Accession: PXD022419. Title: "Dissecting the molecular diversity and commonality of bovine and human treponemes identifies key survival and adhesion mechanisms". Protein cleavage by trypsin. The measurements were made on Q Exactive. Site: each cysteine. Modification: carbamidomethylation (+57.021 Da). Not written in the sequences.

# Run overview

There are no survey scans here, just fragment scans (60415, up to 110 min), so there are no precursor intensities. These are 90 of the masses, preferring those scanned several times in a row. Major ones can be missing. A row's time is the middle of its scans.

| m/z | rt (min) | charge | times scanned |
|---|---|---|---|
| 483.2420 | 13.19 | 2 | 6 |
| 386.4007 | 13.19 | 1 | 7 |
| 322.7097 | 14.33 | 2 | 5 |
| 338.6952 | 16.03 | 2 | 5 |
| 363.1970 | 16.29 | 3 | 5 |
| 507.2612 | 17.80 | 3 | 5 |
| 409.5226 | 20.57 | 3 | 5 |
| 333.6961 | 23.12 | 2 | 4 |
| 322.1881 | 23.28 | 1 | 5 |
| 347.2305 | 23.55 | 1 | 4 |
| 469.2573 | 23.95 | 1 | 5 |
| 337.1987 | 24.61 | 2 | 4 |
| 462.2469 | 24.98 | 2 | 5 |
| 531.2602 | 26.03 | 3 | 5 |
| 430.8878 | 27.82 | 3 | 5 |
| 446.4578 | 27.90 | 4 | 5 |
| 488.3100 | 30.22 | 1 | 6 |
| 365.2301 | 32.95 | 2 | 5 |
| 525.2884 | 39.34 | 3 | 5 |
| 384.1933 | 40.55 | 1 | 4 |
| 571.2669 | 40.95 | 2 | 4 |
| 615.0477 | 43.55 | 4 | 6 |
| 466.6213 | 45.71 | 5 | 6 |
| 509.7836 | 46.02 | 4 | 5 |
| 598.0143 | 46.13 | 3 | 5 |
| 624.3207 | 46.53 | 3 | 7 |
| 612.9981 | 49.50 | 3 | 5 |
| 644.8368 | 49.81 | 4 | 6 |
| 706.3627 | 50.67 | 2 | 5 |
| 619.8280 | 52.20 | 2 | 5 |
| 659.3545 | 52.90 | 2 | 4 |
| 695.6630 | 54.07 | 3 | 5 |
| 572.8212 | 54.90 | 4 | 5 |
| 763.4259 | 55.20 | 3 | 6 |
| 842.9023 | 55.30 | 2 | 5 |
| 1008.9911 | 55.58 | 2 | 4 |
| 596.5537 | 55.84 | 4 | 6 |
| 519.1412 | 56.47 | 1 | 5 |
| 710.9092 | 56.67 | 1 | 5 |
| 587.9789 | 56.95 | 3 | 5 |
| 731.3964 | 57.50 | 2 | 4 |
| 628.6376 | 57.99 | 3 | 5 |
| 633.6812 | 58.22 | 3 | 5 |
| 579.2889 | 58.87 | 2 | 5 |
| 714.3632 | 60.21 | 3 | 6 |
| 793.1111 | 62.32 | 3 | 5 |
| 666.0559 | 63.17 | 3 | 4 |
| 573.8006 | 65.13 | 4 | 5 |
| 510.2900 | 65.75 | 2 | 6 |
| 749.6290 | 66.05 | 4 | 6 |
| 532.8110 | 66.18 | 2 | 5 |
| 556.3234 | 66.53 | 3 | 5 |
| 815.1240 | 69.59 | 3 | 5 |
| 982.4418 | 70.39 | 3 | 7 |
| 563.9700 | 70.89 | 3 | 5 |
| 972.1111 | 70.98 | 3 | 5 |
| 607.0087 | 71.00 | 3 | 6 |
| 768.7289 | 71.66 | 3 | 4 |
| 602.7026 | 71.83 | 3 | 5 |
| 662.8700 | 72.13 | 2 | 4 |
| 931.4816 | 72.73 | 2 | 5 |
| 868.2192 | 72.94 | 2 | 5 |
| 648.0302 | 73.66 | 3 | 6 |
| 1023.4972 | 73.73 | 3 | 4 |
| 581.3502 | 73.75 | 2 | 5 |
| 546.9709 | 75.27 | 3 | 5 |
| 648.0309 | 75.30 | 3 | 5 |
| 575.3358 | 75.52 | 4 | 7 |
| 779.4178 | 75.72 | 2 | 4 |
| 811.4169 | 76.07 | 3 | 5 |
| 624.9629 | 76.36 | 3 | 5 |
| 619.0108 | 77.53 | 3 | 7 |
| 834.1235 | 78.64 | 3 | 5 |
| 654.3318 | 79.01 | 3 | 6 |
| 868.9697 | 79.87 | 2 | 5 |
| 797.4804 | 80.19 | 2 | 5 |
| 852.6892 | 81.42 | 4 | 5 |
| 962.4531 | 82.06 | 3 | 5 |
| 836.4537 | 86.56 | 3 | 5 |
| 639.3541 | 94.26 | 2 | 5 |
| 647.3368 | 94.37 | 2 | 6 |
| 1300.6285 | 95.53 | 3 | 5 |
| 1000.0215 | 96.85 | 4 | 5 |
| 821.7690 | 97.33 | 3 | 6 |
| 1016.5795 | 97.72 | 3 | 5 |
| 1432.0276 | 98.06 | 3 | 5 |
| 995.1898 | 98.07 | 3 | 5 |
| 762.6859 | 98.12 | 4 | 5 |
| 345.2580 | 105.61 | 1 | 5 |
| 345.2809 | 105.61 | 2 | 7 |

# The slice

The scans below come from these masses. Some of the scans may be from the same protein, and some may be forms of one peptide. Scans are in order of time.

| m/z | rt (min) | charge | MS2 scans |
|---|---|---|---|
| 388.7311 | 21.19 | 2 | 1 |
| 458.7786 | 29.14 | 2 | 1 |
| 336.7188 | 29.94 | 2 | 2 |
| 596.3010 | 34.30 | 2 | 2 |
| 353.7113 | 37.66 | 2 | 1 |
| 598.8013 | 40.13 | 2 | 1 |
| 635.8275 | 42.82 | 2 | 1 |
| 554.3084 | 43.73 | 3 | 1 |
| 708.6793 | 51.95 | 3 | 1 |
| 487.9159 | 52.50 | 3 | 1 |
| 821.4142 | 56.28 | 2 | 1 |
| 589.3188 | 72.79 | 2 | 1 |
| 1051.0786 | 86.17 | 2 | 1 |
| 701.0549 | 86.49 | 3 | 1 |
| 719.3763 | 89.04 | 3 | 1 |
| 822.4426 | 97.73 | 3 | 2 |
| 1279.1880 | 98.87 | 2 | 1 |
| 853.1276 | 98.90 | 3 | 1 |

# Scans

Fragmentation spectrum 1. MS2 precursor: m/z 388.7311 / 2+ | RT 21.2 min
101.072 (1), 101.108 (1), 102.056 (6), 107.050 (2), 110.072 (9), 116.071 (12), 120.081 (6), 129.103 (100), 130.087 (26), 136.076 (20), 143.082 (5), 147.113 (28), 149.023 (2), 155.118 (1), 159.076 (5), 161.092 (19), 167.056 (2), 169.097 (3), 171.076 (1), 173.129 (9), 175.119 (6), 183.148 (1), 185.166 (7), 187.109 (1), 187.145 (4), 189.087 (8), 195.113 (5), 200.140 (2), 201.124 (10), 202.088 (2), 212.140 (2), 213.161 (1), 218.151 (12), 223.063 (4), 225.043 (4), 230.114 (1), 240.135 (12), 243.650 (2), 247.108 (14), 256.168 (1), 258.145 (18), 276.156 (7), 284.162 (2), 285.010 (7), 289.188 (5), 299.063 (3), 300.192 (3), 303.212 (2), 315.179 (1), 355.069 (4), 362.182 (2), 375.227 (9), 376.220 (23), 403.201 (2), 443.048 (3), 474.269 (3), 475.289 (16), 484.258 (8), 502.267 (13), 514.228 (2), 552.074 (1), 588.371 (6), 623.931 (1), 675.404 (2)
Candidates:
1. TSIVSAAK, secure, 99%
Source protein: Transketolase family protein (FUT82_14180, A0AAE6IVD1, Treponema phagedenis)
Fragment ions: 101.11 (immonium K) | 129.10 (y1-H2O) | 130.09 (y1-NH3) | 147.11 (y1) | 161.09 (a2) | 171.08 (b2-H2O) | 189.09 (b2) | 200.14 (y2-H2O) | 201.12 (y2-NH3) | 218.15 (y2) | 230.11 (int(SAA)) | 240.14 (int(VSA-H2O)) | 258.15 (int(VSA)) | 284.16 (b3-H2O) | 289.19 (y3) | 300.19 (int(SIV)) | 376.22 (y4) | 475.29 (y5) | 588.37 (y6) | 675.40 (y7)

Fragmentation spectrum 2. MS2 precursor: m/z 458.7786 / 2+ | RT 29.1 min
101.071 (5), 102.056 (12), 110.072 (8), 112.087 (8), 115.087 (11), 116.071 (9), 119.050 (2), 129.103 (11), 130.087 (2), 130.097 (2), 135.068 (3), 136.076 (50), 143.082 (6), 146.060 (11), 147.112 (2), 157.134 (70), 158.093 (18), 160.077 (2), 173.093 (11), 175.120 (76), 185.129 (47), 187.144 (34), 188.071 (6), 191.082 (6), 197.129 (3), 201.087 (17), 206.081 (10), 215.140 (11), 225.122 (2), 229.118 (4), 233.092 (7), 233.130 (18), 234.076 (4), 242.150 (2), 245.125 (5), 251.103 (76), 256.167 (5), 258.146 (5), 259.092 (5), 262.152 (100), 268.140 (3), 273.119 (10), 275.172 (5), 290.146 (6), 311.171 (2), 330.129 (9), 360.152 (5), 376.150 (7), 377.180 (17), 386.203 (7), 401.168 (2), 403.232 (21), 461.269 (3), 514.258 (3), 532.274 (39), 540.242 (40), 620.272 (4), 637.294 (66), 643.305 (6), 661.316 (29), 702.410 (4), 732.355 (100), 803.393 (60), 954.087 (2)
Candidates:
1. TLIQSVQK, probable, 90%
Source protein: Transketolase family protein (FUT82_14180, A0AAE6IVD1, Treponema phagedenis)
Fragment ions: 101.07 (immonium Q) | 129.10 (y1-H2O) | 130.09 (y1-NH3) | 147.11 (y1) | 187.14 (a2) | 197.13 (b2-H2O) | 215.14 (b2) | 258.15 (y2-NH3) | 275.17 (y2) | 461.27 (y4) | 702.41 (y6)
Apparently also in the isolation window: LAAEELDR/2 at m/z 458.74, with 175.12 (y1) | 185.13 (b2) | 256.17 (b3) | 290.15 (y2) | 403.23 (y3) | 532.27 (y4) | 661.32 (y5) | 732.36 (y6) | 803.39 (y7)

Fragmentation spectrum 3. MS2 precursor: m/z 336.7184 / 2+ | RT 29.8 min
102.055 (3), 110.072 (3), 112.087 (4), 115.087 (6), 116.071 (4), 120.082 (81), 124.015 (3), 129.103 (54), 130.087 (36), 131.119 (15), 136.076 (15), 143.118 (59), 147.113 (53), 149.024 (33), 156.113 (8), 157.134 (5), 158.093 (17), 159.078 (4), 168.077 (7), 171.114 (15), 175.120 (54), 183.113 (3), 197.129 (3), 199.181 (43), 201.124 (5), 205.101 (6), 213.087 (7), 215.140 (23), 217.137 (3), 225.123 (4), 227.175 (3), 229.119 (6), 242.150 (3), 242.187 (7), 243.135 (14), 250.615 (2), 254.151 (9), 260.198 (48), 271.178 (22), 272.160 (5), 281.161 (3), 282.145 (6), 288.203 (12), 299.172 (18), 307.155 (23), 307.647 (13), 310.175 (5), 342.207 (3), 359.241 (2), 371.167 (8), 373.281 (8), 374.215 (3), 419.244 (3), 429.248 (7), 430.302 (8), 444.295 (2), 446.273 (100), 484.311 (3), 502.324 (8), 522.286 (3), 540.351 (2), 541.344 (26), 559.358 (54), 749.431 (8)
Candidates: no confident match

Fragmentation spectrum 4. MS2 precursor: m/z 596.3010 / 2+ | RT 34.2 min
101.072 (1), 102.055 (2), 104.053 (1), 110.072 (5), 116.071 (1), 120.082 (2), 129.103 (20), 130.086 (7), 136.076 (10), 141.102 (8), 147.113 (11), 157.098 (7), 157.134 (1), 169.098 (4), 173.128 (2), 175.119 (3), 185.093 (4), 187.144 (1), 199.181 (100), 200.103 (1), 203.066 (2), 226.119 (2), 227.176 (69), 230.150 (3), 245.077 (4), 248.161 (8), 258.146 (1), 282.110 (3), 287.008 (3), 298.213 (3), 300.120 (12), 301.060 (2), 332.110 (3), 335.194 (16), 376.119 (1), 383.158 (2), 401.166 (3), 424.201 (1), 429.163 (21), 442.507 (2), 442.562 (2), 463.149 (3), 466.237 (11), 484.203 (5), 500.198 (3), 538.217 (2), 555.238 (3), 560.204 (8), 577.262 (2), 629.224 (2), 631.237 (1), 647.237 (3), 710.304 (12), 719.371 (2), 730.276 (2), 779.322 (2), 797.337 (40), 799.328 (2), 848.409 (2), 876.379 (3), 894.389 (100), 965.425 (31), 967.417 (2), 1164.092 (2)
Candidates:
1. ILAPSDEMSTK, secure, 99%
Source protein: Transketolase family protein (FUT82_14180, A0AAE6IVD1, Treponema phagedenis)
Fragment ions: 102.06 (immonium E) | 104.05 (immonium M) | 129.10 (y1-H2O) | 130.09 (y1-NH3) | 141.10 (int(AP-CO)) | 147.11 (y1) | 157.10 (int(PS-CO)) | 169.10 (int(AP)) | 185.09 (int(PS)) | 199.18 (a2) | 203.07 (int(SD)) | 227.18 (b2) | 230.15 (y2-H2O) | 245.08 (int(DE)) | 248.16 (y2) | 282.11 (int(PSD-H2O)) | 298.21 (b3) | 300.12 (int(PSD)) | 332.11 (int(SDE)) | 335.19 (y3) | 376.12 (int(DEM)) | 429.16 (int(PSDE)) | 463.15 (int(SDEM)) | 466.24 (y4) | 560.20 (int(PSDEM)) | 577.26 (y5-H2O) | 647.24 (int(PSDEMS)) | 710.30 (y6) | 779.32 (y7-H2O) | 797.34 (y7) | 876.38 (y8-H2O) | 894.39 (y8) | 965.43 (y9)

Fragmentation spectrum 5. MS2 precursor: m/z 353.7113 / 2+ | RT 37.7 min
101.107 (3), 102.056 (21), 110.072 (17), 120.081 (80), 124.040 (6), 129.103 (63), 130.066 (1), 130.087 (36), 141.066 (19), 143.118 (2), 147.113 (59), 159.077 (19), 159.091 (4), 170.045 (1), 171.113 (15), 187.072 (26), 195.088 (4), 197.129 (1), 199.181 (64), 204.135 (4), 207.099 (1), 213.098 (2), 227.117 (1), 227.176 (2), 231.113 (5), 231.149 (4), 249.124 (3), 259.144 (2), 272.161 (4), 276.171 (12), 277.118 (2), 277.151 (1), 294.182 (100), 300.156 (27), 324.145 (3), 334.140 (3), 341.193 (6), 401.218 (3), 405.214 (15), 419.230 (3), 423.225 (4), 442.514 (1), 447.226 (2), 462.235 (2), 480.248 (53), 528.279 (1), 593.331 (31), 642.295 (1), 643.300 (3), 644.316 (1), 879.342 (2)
Candidates: unknown

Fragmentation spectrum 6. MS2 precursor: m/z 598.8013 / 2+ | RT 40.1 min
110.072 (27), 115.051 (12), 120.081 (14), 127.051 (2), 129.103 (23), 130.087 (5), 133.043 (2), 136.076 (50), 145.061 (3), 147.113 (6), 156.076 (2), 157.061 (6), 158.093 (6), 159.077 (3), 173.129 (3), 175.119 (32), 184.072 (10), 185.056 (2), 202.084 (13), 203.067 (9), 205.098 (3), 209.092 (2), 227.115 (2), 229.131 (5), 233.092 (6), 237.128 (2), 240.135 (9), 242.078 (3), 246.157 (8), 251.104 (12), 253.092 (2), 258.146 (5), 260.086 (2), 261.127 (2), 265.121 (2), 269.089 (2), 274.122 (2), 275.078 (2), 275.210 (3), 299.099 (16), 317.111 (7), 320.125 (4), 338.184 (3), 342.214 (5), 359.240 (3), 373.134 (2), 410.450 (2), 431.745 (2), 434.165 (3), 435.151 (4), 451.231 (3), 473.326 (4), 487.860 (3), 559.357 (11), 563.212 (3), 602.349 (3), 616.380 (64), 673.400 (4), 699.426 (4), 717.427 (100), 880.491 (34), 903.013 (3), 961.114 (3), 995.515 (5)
Candidates:
1. GGSDYTGSILAR, secure, 99%
Source protein: Homoserine O-acetyltransferase (metA, A0AAE6M6I3, Treponema phagedenis)
Fragment ions: 115.05 (b2) | 127.05 (int(GS-H2O)) | 136.08 (immonium Y) | 145.06 (int(GS)) | 158.09 (y1-NH3) | 159.08 (int(TG)) | 175.12 (y1) | 184.07 (b3-H2O) | 185.06 (int(SD-H2O)) | 202.08 (b3) | 203.07 (int(SD)) | 229.13 (y2-NH3) | 240.14 (int(GSI-H2O)) | 242.08 (int(GSD-H2O)) | 246.16 (y2) | 258.15 (int(GSI)) | 260.09 (int(GSD)) | 265.12 (int(YT)) | 299.10 (b4-H2O) | 317.11 (b4) | 342.21 (y3-NH3) | 359.24 (y3) | 431.75 (y8-H2O++) | 559.36 (y5) | 563.21 (b6-H2O) | 616.38 (y6) | 699.43 (y7-H2O) | 717.43 (y7) | 880.49 (y8) | 995.52 (y9)

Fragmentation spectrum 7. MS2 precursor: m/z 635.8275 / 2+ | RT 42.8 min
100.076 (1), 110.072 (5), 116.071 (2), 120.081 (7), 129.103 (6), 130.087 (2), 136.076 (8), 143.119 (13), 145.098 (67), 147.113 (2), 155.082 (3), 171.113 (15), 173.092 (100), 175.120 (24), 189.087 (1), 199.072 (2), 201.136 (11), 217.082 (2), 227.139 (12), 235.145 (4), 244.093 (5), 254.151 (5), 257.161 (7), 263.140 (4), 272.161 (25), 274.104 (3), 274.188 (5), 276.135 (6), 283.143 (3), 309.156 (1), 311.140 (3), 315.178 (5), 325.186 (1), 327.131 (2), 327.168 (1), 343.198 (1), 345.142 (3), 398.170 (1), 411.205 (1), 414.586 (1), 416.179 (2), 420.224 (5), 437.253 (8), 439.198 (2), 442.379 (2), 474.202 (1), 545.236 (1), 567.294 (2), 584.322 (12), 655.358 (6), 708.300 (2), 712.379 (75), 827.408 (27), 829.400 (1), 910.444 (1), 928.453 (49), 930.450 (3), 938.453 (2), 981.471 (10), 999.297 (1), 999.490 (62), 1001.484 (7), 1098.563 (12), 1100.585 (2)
Candidates:
1. TAVATDGAFYVR, secure, 99%
Source protein: Transketolase family protein (FUT82_14180, A0AAE6IVD1, Treponema phagedenis)
Fragment ions: 120.08 (immonium F) | 136.08 (immonium Y) | 143.12 (int(AV-CO)) | 145.10 (a2) | 155.08 (b2-H2O) | 171.11 (int(AV)) | 173.09 (b2) | 175.12 (y1) | 189.09 (int(TD-CO)) | 199.07 (int(TD-H2O)) | 217.08 (int(TD)) | 235.15 (int(YV-CO)) | 244.09 (int(DGA)) | 254.15 (b3-H2O) | 257.16 (y2-NH3) | 263.14 (int(YV)) | 272.16 (b3) | 274.10 (int(TDG)) | 274.19 (y2) | 276.14 (int(GAF)) | 283.14 (int(FY-CO)) | 311.14 (int(FY)) | 325.19 (b4-H2O) | 343.20 (b4) | 345.14 (int(ATDG)) | 420.22 (y3-NH3) | 437.25 (y3) | 439.20 (int(GAFY)) | 567.29 (y4-NH3) | 584.32 (y4) | 655.36 (y5) | 712.38 (y6) | 827.41 (y7) | 910.44 (y8-H2O) | 928.45 (y8) | 999.49 (y9) | 1098.56 (y10)

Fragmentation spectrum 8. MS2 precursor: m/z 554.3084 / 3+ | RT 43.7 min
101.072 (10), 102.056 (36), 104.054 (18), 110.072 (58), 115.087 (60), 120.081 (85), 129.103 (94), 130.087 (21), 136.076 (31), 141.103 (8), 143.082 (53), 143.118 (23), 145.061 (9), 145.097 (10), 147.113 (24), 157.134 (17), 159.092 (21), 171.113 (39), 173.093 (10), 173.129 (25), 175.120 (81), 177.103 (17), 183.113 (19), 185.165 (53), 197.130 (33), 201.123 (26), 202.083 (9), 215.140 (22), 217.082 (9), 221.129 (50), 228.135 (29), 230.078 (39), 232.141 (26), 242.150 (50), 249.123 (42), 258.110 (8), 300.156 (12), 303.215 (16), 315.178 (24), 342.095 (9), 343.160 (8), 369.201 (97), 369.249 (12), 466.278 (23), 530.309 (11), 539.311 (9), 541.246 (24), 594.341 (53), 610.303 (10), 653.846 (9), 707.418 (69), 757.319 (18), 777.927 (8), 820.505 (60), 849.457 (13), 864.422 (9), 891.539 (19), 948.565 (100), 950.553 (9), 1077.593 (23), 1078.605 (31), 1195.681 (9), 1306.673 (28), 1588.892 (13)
Candidates:
1. AAVINDEGALLQYKR, secure, 99%
Source protein: Carbohydrate kinase, FGGY family protein (FUT82_04330, A0A0B7GVZ8, Treponema phagedenis)
Fragment ions: 101.07 (immonium Q) | 102.06 (immonium E) | 115.09 (a2) | 136.08 (immonium Y) | 143.08 (b2) | 175.12 (y1) | 242.15 (b3) | 258.11 (int(EGA)) | 303.22 (y2) | 343.16 (int(IND)) | 466.28 (y3) | 530.31 (y9-H2O++) | 539.31 (y9++) | 594.34 (y4) | 653.85 (y11++) | 707.42 (y5) | 820.51 (y6) | 891.54 (y7) | 948.57 (y8) | 1077.59 (y9) | 1306.67 (y11)

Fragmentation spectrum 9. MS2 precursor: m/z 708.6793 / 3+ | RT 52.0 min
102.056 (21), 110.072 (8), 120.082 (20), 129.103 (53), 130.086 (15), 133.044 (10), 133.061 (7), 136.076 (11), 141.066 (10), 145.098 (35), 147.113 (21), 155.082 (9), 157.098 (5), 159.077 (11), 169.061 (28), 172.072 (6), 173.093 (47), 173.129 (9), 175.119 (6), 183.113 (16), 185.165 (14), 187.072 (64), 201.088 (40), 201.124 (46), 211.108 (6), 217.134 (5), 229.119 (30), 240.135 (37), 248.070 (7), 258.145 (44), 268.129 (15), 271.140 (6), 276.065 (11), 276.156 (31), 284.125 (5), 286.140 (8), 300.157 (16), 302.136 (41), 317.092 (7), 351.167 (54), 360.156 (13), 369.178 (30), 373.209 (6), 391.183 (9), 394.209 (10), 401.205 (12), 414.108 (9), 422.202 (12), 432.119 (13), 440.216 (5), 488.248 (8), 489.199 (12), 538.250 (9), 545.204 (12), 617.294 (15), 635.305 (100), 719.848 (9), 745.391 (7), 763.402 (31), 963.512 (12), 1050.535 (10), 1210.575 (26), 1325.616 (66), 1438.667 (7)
Candidates:
1. EGVTAEVIDCSSIKPFDEK, secure, 99%
Source protein: Transketolase family protein (FUT82_14180, A0AAE6IVD1, Treponema phagedenis)
Fragment ions: 102.06 (a1) | 120.08 (immonium F) | 129.10 (y1-H2O) | 130.09 (y1-NH3) | 133.04 (immonium C(cam)) | 145.10 (int(TA-CO)) | 147.11 (y1) | 155.08 (int(TA-H2O)) | 157.10 (int(GV)) | 159.08 (a2) | 169.06 (b2-H2O) | 173.09 (int(TA)) | 173.13 (int(VT-CO)) | 183.11 (int(VT-H2O)) | 187.07 (b2) | 201.09 (int(AE)) | 201.12 (int(VT)) | 211.11 (int(EV-H2O)) | 229.12 (int(EV)) | 248.07 (int(CS)) | 258.15 (a3) | 268.13 (b3-H2O) | 276.07 (int(DC)) | 276.16 (y2) | 284.13 (int(TAE-H2O)) | 286.14 (b3) | 300.16 (int(AEV)) | 302.14 (int(TAE)) | 360.16 (int(PFD)) | 369.18 (b4-H2O) | 391.18 (y3) | 401.21 (int(VTAE)) | 440.22 (b5-H2O) | 488.25 (int(KPFD)) | 489.20 (int(PFDE)) | 538.25 (y4) | 617.29 (y5-H2O) | 635.31 (y5) | 719.85 (y12++) | 745.39 (y6-H2O) | 763.40 (y6) | 963.51 (y8) | 1050.54 (y9) | 1210.58 (y10) | 1325.62 (y11)

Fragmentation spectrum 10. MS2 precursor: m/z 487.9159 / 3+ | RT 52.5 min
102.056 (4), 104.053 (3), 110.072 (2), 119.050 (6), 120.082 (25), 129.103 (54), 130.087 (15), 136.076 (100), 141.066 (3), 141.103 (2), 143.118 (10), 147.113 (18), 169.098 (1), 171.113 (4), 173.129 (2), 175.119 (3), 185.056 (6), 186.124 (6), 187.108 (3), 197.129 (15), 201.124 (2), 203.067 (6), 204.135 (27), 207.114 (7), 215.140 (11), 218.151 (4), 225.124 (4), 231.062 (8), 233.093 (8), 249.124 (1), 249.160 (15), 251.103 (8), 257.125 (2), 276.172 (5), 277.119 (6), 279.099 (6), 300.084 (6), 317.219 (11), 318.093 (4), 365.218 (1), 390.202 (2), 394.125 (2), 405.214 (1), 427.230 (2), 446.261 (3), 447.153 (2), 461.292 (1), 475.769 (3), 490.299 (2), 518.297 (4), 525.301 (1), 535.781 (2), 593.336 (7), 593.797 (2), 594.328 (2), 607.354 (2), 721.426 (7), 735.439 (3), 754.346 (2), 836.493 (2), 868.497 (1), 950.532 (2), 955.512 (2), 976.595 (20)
Candidates:
1. LYDDSFKFEIGK, secure, 99%
Source protein: Transketolase family protein (FUT82_14180, A0AAE6IVD1, Treponema phagedenis)
Fragment ions: 102.06 (immonium E) | 120.08 (immonium F) | 129.10 (y1-H2O) | 130.09 (y1-NH3) | 136.08 (immonium Y) | 143.12 (int(IG-CO)) | 147.11 (y1) | 171.11 (int(IG)) | 185.06 (int(DS-H2O)) | 186.12 (y2-H2O) | 187.11 (y2-NH3) | 203.07 (int(DS)) | 204.14 (y2) | 231.06 (int(DD)) | 249.12 (int(FE-CO)) | 249.16 (a2) | 251.10 (int(YD-CO)) | 276.17 (int(FK)) | 277.12 (int(FE)) | 279.10 (int(YD)) | 300.08 (int(DDS-H2O)) | 317.22 (y3) | 318.09 (int(DDS)) | 390.20 (int(FEI)) | 394.13 (int(YDD)) | 405.21 (int(KFE)) | 446.26 (y4) | 518.30 (int(KFEI)) | 535.78 (y9++) | 593.34 (y5) | 721.43 (y6) | 868.50 (y7)
Apparently also in the isolation window: ELGLVNTKELFAK/3 at m/z 487.95, with 218.15 (y2) | 365.22 (y3) | 735.44 (y6) | 836.49 (y7) | 950.53 (y8)

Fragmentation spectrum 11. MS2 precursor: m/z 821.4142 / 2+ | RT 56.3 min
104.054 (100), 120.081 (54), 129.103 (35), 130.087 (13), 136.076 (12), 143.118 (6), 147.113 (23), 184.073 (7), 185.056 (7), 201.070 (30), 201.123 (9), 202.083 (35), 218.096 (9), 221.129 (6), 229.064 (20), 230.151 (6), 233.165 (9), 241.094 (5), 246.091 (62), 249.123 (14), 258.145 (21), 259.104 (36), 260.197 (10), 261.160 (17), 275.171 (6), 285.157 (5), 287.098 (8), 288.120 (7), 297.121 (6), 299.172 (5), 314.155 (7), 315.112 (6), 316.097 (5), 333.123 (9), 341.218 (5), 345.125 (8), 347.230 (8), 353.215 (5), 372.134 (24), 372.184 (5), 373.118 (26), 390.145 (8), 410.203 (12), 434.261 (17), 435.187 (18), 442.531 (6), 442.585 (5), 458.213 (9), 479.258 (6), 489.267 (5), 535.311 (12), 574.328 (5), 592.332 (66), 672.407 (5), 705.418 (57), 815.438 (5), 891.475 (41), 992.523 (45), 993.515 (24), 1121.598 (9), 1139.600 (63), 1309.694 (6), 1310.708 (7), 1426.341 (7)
Candidates:
1. MNSGIFTADIGTSSLK, secure, 99%
Source protein: Carbohydrate kinase, FGGY family protein (FUT82_04330, A0A0B7GVZ8, Treponema phagedenis)
Fragment ions: 104.05 (immonium M) | 120.08 (immonium F) | 129.10 (y1-H2O) | 130.09 (y1-NH3) | 147.11 (y1) | 184.07 (int(NS-H2O)) | 201.12 (int(SL)) | 202.08 (int(NS)) | 218.10 (a2) | 221.13 (int(FT-CO)) | 229.06 (b2-NH3) | 233.17 (int(IF-CO)) | 241.09 (int(NSG-H2O)) | 246.09 (b2) | 249.12 (int(FT)) | 258.15 (int(SGI)) | 259.10 (int(NSG)) | 260.20 (y2) | 261.16 (int(IF)) | 288.12 (int(TAD)) | 315.11 (b3-H2O) | 316.10 (b3-NH3) | 333.12 (b3) | 347.23 (y3) | 372.13 (b4-H2O) | 373.12 (b4-NH3) | 390.15 (b4) | 434.26 (y4) | 435.19 (int(FTAD)) | 535.31 (y5) | 574.33 (y6-H2O) | 592.33 (y6) | 705.42 (y7) | 891.48 (y9) | 992.52 (y10) | 1121.60 (y11-H2O) | 1139.60 (y11) | 1309.69 (y13) | 1310.71 (y13 13C)

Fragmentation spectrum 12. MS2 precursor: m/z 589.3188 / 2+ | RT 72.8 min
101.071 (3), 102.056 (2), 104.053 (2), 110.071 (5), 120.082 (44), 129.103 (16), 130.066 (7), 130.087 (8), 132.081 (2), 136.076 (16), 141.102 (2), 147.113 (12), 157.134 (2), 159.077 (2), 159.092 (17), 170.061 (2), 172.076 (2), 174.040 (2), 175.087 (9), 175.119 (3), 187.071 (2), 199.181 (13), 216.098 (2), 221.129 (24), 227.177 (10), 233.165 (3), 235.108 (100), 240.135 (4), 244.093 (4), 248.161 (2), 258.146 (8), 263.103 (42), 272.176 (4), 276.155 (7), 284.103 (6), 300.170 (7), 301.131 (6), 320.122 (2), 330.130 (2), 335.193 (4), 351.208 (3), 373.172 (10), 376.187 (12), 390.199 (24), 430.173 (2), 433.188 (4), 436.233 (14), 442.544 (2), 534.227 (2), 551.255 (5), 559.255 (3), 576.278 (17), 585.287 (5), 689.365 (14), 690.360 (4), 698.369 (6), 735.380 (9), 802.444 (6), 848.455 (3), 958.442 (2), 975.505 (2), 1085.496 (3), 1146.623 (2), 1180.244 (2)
Candidates:
1. DFLLLWNEK, secure, 99%
Source protein: Carbohydrate kinase, FGGY family protein (FUT82_04330, A0A0B7GVZ8, Treponema phagedenis)
Fragment ions: 102.06 (immonium E) | 120.08 (immonium F) | 129.10 (y1-H2O) | 130.09 (y1-NH3) | 147.11 (y1) | 159.09 (immonium W) | 199.18 (int(LL-CO)) | 216.10 (int(NE-CO)) | 227.18 (int(LL)) | 235.11 (a2) | 244.09 (int(NE)) | 258.15 (y2-H2O) | 263.10 (b2) | 272.18 (int(LW-CO)) | 276.16 (y2) | 300.17 (int(LW)) | 301.13 (int(WN)) | 373.17 (y3-NH3) | 376.19 (b3) | 390.20 (y3) | 430.17 (int(WNE)) | 559.26 (y4-NH3) | 576.28 (y4) | 689.37 (y5) | 802.44 (y6)

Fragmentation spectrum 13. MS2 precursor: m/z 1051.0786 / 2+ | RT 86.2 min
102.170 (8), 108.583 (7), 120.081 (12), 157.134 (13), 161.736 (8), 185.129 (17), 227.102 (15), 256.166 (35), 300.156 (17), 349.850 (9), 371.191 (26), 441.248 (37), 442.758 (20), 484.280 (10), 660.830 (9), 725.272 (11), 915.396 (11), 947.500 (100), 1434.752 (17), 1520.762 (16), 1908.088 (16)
Candidates:
1. LAALDLAPELFPPFVMAGTK, uncertain, 60%
Source protein: Carbohydrate kinase, FGGY family protein (FUT82_04330, A0A0B7GVZ8, Treponema phagedenis), if the peptide is right
Fragment ions: 120.08 (immonium F) | 157.13 (a2) | 185.13 (b2) | 227.10 (int(PE)) | 256.17 (b3) | 300.16 (int(ALD)) | 371.19 (int(AALD)) | 441.25 (int(PPFV)) | 484.28 (b5) | 947.50 (y9)

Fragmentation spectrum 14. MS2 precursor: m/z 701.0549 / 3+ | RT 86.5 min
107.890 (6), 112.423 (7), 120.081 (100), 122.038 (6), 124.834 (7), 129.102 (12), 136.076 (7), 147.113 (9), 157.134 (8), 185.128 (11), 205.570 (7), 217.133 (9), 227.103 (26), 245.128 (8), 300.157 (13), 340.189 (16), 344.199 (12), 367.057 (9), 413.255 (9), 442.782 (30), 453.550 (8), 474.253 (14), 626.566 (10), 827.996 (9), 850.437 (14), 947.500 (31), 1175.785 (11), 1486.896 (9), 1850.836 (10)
Candidates:
1. LAALDLAPELFPPFVMAGTK, uncertain, 60%
Source protein: Carbohydrate kinase, FGGY family protein (FUT82_04330, A0A0B7GVZ8, Treponema phagedenis), if the peptide is right
Fragment ions: 120.08 (immonium F) | 129.10 (y1-H2O) | 147.11 (y1) | 157.13 (a2) | 185.13 (b2) | 227.10 (int(PE)) | 245.13 (y5-H2O++) | 300.16 (int(ALD)) | 340.19 (int(PEL)) | 344.20 (int(PFV)) | 474.25 (y9++) | 947.50 (y9)

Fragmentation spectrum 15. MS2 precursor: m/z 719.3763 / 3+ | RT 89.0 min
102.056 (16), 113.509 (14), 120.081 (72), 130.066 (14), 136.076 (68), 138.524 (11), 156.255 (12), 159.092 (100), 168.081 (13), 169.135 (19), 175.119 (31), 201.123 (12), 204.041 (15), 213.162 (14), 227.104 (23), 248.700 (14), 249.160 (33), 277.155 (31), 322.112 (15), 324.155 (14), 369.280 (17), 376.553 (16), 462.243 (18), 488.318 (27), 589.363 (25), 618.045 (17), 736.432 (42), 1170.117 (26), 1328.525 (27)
Candidates:
1. IYFPEPVTAESWFTSLIR, probable, 90%
Source protein: Carbohydrate kinase, FGGY family protein (FUT82_04330, A0A0B7GVZ8, Treponema phagedenis)
Fragment ions: 102.06 (immonium E) | 120.08 (immonium F) | 136.08 (immonium Y) | 159.09 (immonium W) | 175.12 (y1) | 201.12 (int(VT)) | 227.10 (int(PE)) | 249.16 (a2) | 277.16 (b2) | 324.16 (int(PEP)) | 488.32 (y4) | 589.36 (y5) | 736.43 (y6)

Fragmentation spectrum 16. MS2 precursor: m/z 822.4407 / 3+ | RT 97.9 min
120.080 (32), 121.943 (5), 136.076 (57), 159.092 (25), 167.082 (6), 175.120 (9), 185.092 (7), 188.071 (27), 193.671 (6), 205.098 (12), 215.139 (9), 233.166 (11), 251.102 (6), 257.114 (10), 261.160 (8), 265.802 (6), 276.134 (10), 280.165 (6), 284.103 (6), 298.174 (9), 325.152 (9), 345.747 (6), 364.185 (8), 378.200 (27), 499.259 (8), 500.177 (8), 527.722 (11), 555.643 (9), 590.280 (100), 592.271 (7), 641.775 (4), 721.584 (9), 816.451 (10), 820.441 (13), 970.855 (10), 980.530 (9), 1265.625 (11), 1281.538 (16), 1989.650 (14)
Candidates:
1. FLPSIISDLWNISYLIPDSGSK, uncertain, 60%
Source protein: Carbohydrate kinase, FGGY family protein (FUT82_04330, A0A0B7GVZ8, Treponema phagedenis), if the peptide is right
Fragment ions: 120.08 (immonium F) | 136.08 (immonium Y) | 159.09 (immonium W) | 167.08 (int(PS-H2O)) | 185.09 (int(PS)) | 233.17 (a2) | 251.10 (int(SY)) | 261.16 (b2) | 280.17 (int(LPS-H2O)) | 298.17 (int(LPS)) | 364.19 (int(ISY)) | 378.20 (y4) | 590.28 (y6) | 816.45 (y8)

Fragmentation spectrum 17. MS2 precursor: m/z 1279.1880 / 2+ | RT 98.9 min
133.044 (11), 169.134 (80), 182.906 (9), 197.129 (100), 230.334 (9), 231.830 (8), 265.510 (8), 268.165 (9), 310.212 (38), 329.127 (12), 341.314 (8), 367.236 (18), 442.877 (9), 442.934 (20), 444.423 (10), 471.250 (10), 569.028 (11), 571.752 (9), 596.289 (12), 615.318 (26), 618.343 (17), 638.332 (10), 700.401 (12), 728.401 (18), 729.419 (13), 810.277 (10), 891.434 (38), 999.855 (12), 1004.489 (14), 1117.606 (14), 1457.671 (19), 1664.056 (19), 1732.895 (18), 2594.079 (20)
Candidates:
1. GIPVICSVPDFLAALIGTDTLEAGK, uncertain, 60%
Source protein: Carbohydrate kinase, FGGY family protein (FUT82_04330, A0A0B7GVZ8, Treponema phagedenis), if the peptide is right
Fragment ions: 133.04 (immonium C(cam)) | 268.17 (b3) | 367.24 (b4) | 618.34 (y6) | 891.43 (y9) | 1117.61 (y11)

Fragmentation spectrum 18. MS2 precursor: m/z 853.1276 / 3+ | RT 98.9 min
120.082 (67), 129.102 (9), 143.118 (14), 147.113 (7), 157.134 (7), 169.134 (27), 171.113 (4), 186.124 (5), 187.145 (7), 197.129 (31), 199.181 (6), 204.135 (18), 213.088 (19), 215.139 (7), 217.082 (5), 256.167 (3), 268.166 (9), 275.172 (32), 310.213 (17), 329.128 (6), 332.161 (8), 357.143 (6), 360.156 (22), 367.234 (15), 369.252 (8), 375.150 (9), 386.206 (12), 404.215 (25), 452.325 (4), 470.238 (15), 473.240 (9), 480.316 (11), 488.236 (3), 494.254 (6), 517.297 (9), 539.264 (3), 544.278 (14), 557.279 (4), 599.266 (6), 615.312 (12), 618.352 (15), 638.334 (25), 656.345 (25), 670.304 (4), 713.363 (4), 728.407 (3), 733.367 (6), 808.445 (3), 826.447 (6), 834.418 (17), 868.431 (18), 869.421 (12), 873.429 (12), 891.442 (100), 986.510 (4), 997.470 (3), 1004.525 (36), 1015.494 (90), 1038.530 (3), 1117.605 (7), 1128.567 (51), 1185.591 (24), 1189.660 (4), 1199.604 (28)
Candidates:
1. GIPVICSVPDFLAALIGTDTLEAGK, secure, 99%
Source protein: Carbohydrate kinase, FGGY family protein (FUT82_04330, A0A0B7GVZ8, Treponema phagedenis)
Fragment ions: 120.08 (immonium F) | 129.10 (y1-H2O) | 143.12 (a2) | 147.11 (y1) | 169.13 (int(PV-CO)) | 171.11 (b2) | 186.12 (y2-H2O) | 187.15 (int(TL-CO)) | 197.13 (int(PV)) | 204.14 (y2) | 213.09 (int(PD)) | 215.14 (int(TL)) | 217.08 (int(TD)) | 256.17 (int(LAA)) | 268.17 (b3) | 275.17 (y3) | 310.21 (int(IPV)) | 360.16 (int(PDF)) | 367.23 (b4) | 369.25 (int(LAAL)) | 375.15 (int(GTDT)) | 386.21 (y4-H2O) | 404.22 (y4) | 452.33 (a5) | 473.24 (int(PDFL)) | 480.32 (b5) | 494.25 (y10-NH3++) | 517.30 (y5) | 544.28 (int(PDFLA)) | 557.28 (int(PVICS)) | 615.31 (int(PDFLAA)) | 618.35 (y6) | 656.35 (int(PVICSV)) | 733.37 (y7) | 808.45 (b8-H2O) | 826.45 (b8) | 834.42 (y8) | 873.43 (y9-H2O) | 891.44 (y9) | 986.51 (y10-H2O) | 1004.53 (y10) | 1038.53 (b10) | 1117.61 (y11) | 1185.59 (b11)

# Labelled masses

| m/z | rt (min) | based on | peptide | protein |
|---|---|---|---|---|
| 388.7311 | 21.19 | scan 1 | TSIVSAAK | Transketolase family protein (A0AAE6IVD1) |
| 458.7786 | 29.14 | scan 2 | TLIQSVQK | Transketolase family protein (A0AAE6IVD1) |
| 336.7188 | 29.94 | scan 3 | not assigned | - |
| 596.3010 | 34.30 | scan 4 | ILAPSDEMSTK | Transketolase family protein (A0AAE6IVD1) |
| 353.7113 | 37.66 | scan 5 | not assigned | - |
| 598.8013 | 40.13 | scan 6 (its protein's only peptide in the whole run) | GGSDYTGSILAR | metA (rests on one peptide) |
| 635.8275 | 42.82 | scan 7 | TAVATDGAFYVR | Transketolase family protein (A0AAE6IVD1) |
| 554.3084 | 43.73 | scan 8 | AAVINDEGALLQYKR | Carbohydrate kinase, FGGY family protein (A0A0B7GVZ8) |
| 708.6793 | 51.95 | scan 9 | EGVTAEVIDCSSIKPFDEK | Transketolase family protein (A0AAE6IVD1) |
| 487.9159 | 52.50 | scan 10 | LYDDSFKFEIGK | Transketolase family protein (A0AAE6IVD1) |
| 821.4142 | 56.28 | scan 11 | MNSGIFTADIGTSSLK | Carbohydrate kinase, FGGY family protein (A0A0B7GVZ8) |
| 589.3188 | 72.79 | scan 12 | DFLLLWNEK | Carbohydrate kinase, FGGY family protein (A0A0B7GVZ8) |
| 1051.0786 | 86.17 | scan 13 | LAALDLAPELFPPFVMAGTK (uncertain) | Carbohydrate kinase, FGGY family protein (A0A0B7GVZ8), if the peptide is right |
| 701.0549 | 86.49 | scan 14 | LAALDLAPELFPPFVMAGTK (uncertain) | Carbohydrate kinase, FGGY family protein (A0A0B7GVZ8), if the peptide is right |
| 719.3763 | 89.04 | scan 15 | IYFPEPVTAESWFTSLIR | Carbohydrate kinase, FGGY family protein (A0A0B7GVZ8) |
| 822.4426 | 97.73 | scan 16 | FLPSIISDLWNISYLIPDSGSK (uncertain) | Carbohydrate kinase, FGGY family protein (A0A0B7GVZ8), if the peptide is right |
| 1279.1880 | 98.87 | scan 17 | GIPVICSVPDFLAALIGTDTLEAGK (uncertain) | Carbohydrate kinase, FGGY family protein (A0A0B7GVZ8), if the peptide is right |
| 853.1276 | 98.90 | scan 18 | GIPVICSVPDFLAALIGTDTLEAGK | Carbohydrate kinase, FGGY family protein (A0A0B7GVZ8) |

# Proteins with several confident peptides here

- Scans 1, 2, 4, 7, 9 and 10: 6 peptides of Transketolase family protein (FUT82_14180, A0AAE6IVD1, Treponema phagedenis). These scans cover residues 136-146, 151-162, 171-182, 214-240 and 299-306 of its 313 residues.
- Scans 8, 11, 12, 15 and 18: 5 peptides of Carbohydrate kinase, FGGY family protein (FUT82_04330, A0A0B7GVZ8, Treponema phagedenis). These scans cover residues 1-49, 83-91 and 183-207 of its 411 residues. Scans 13, 14, 16 and 17 may belong here too.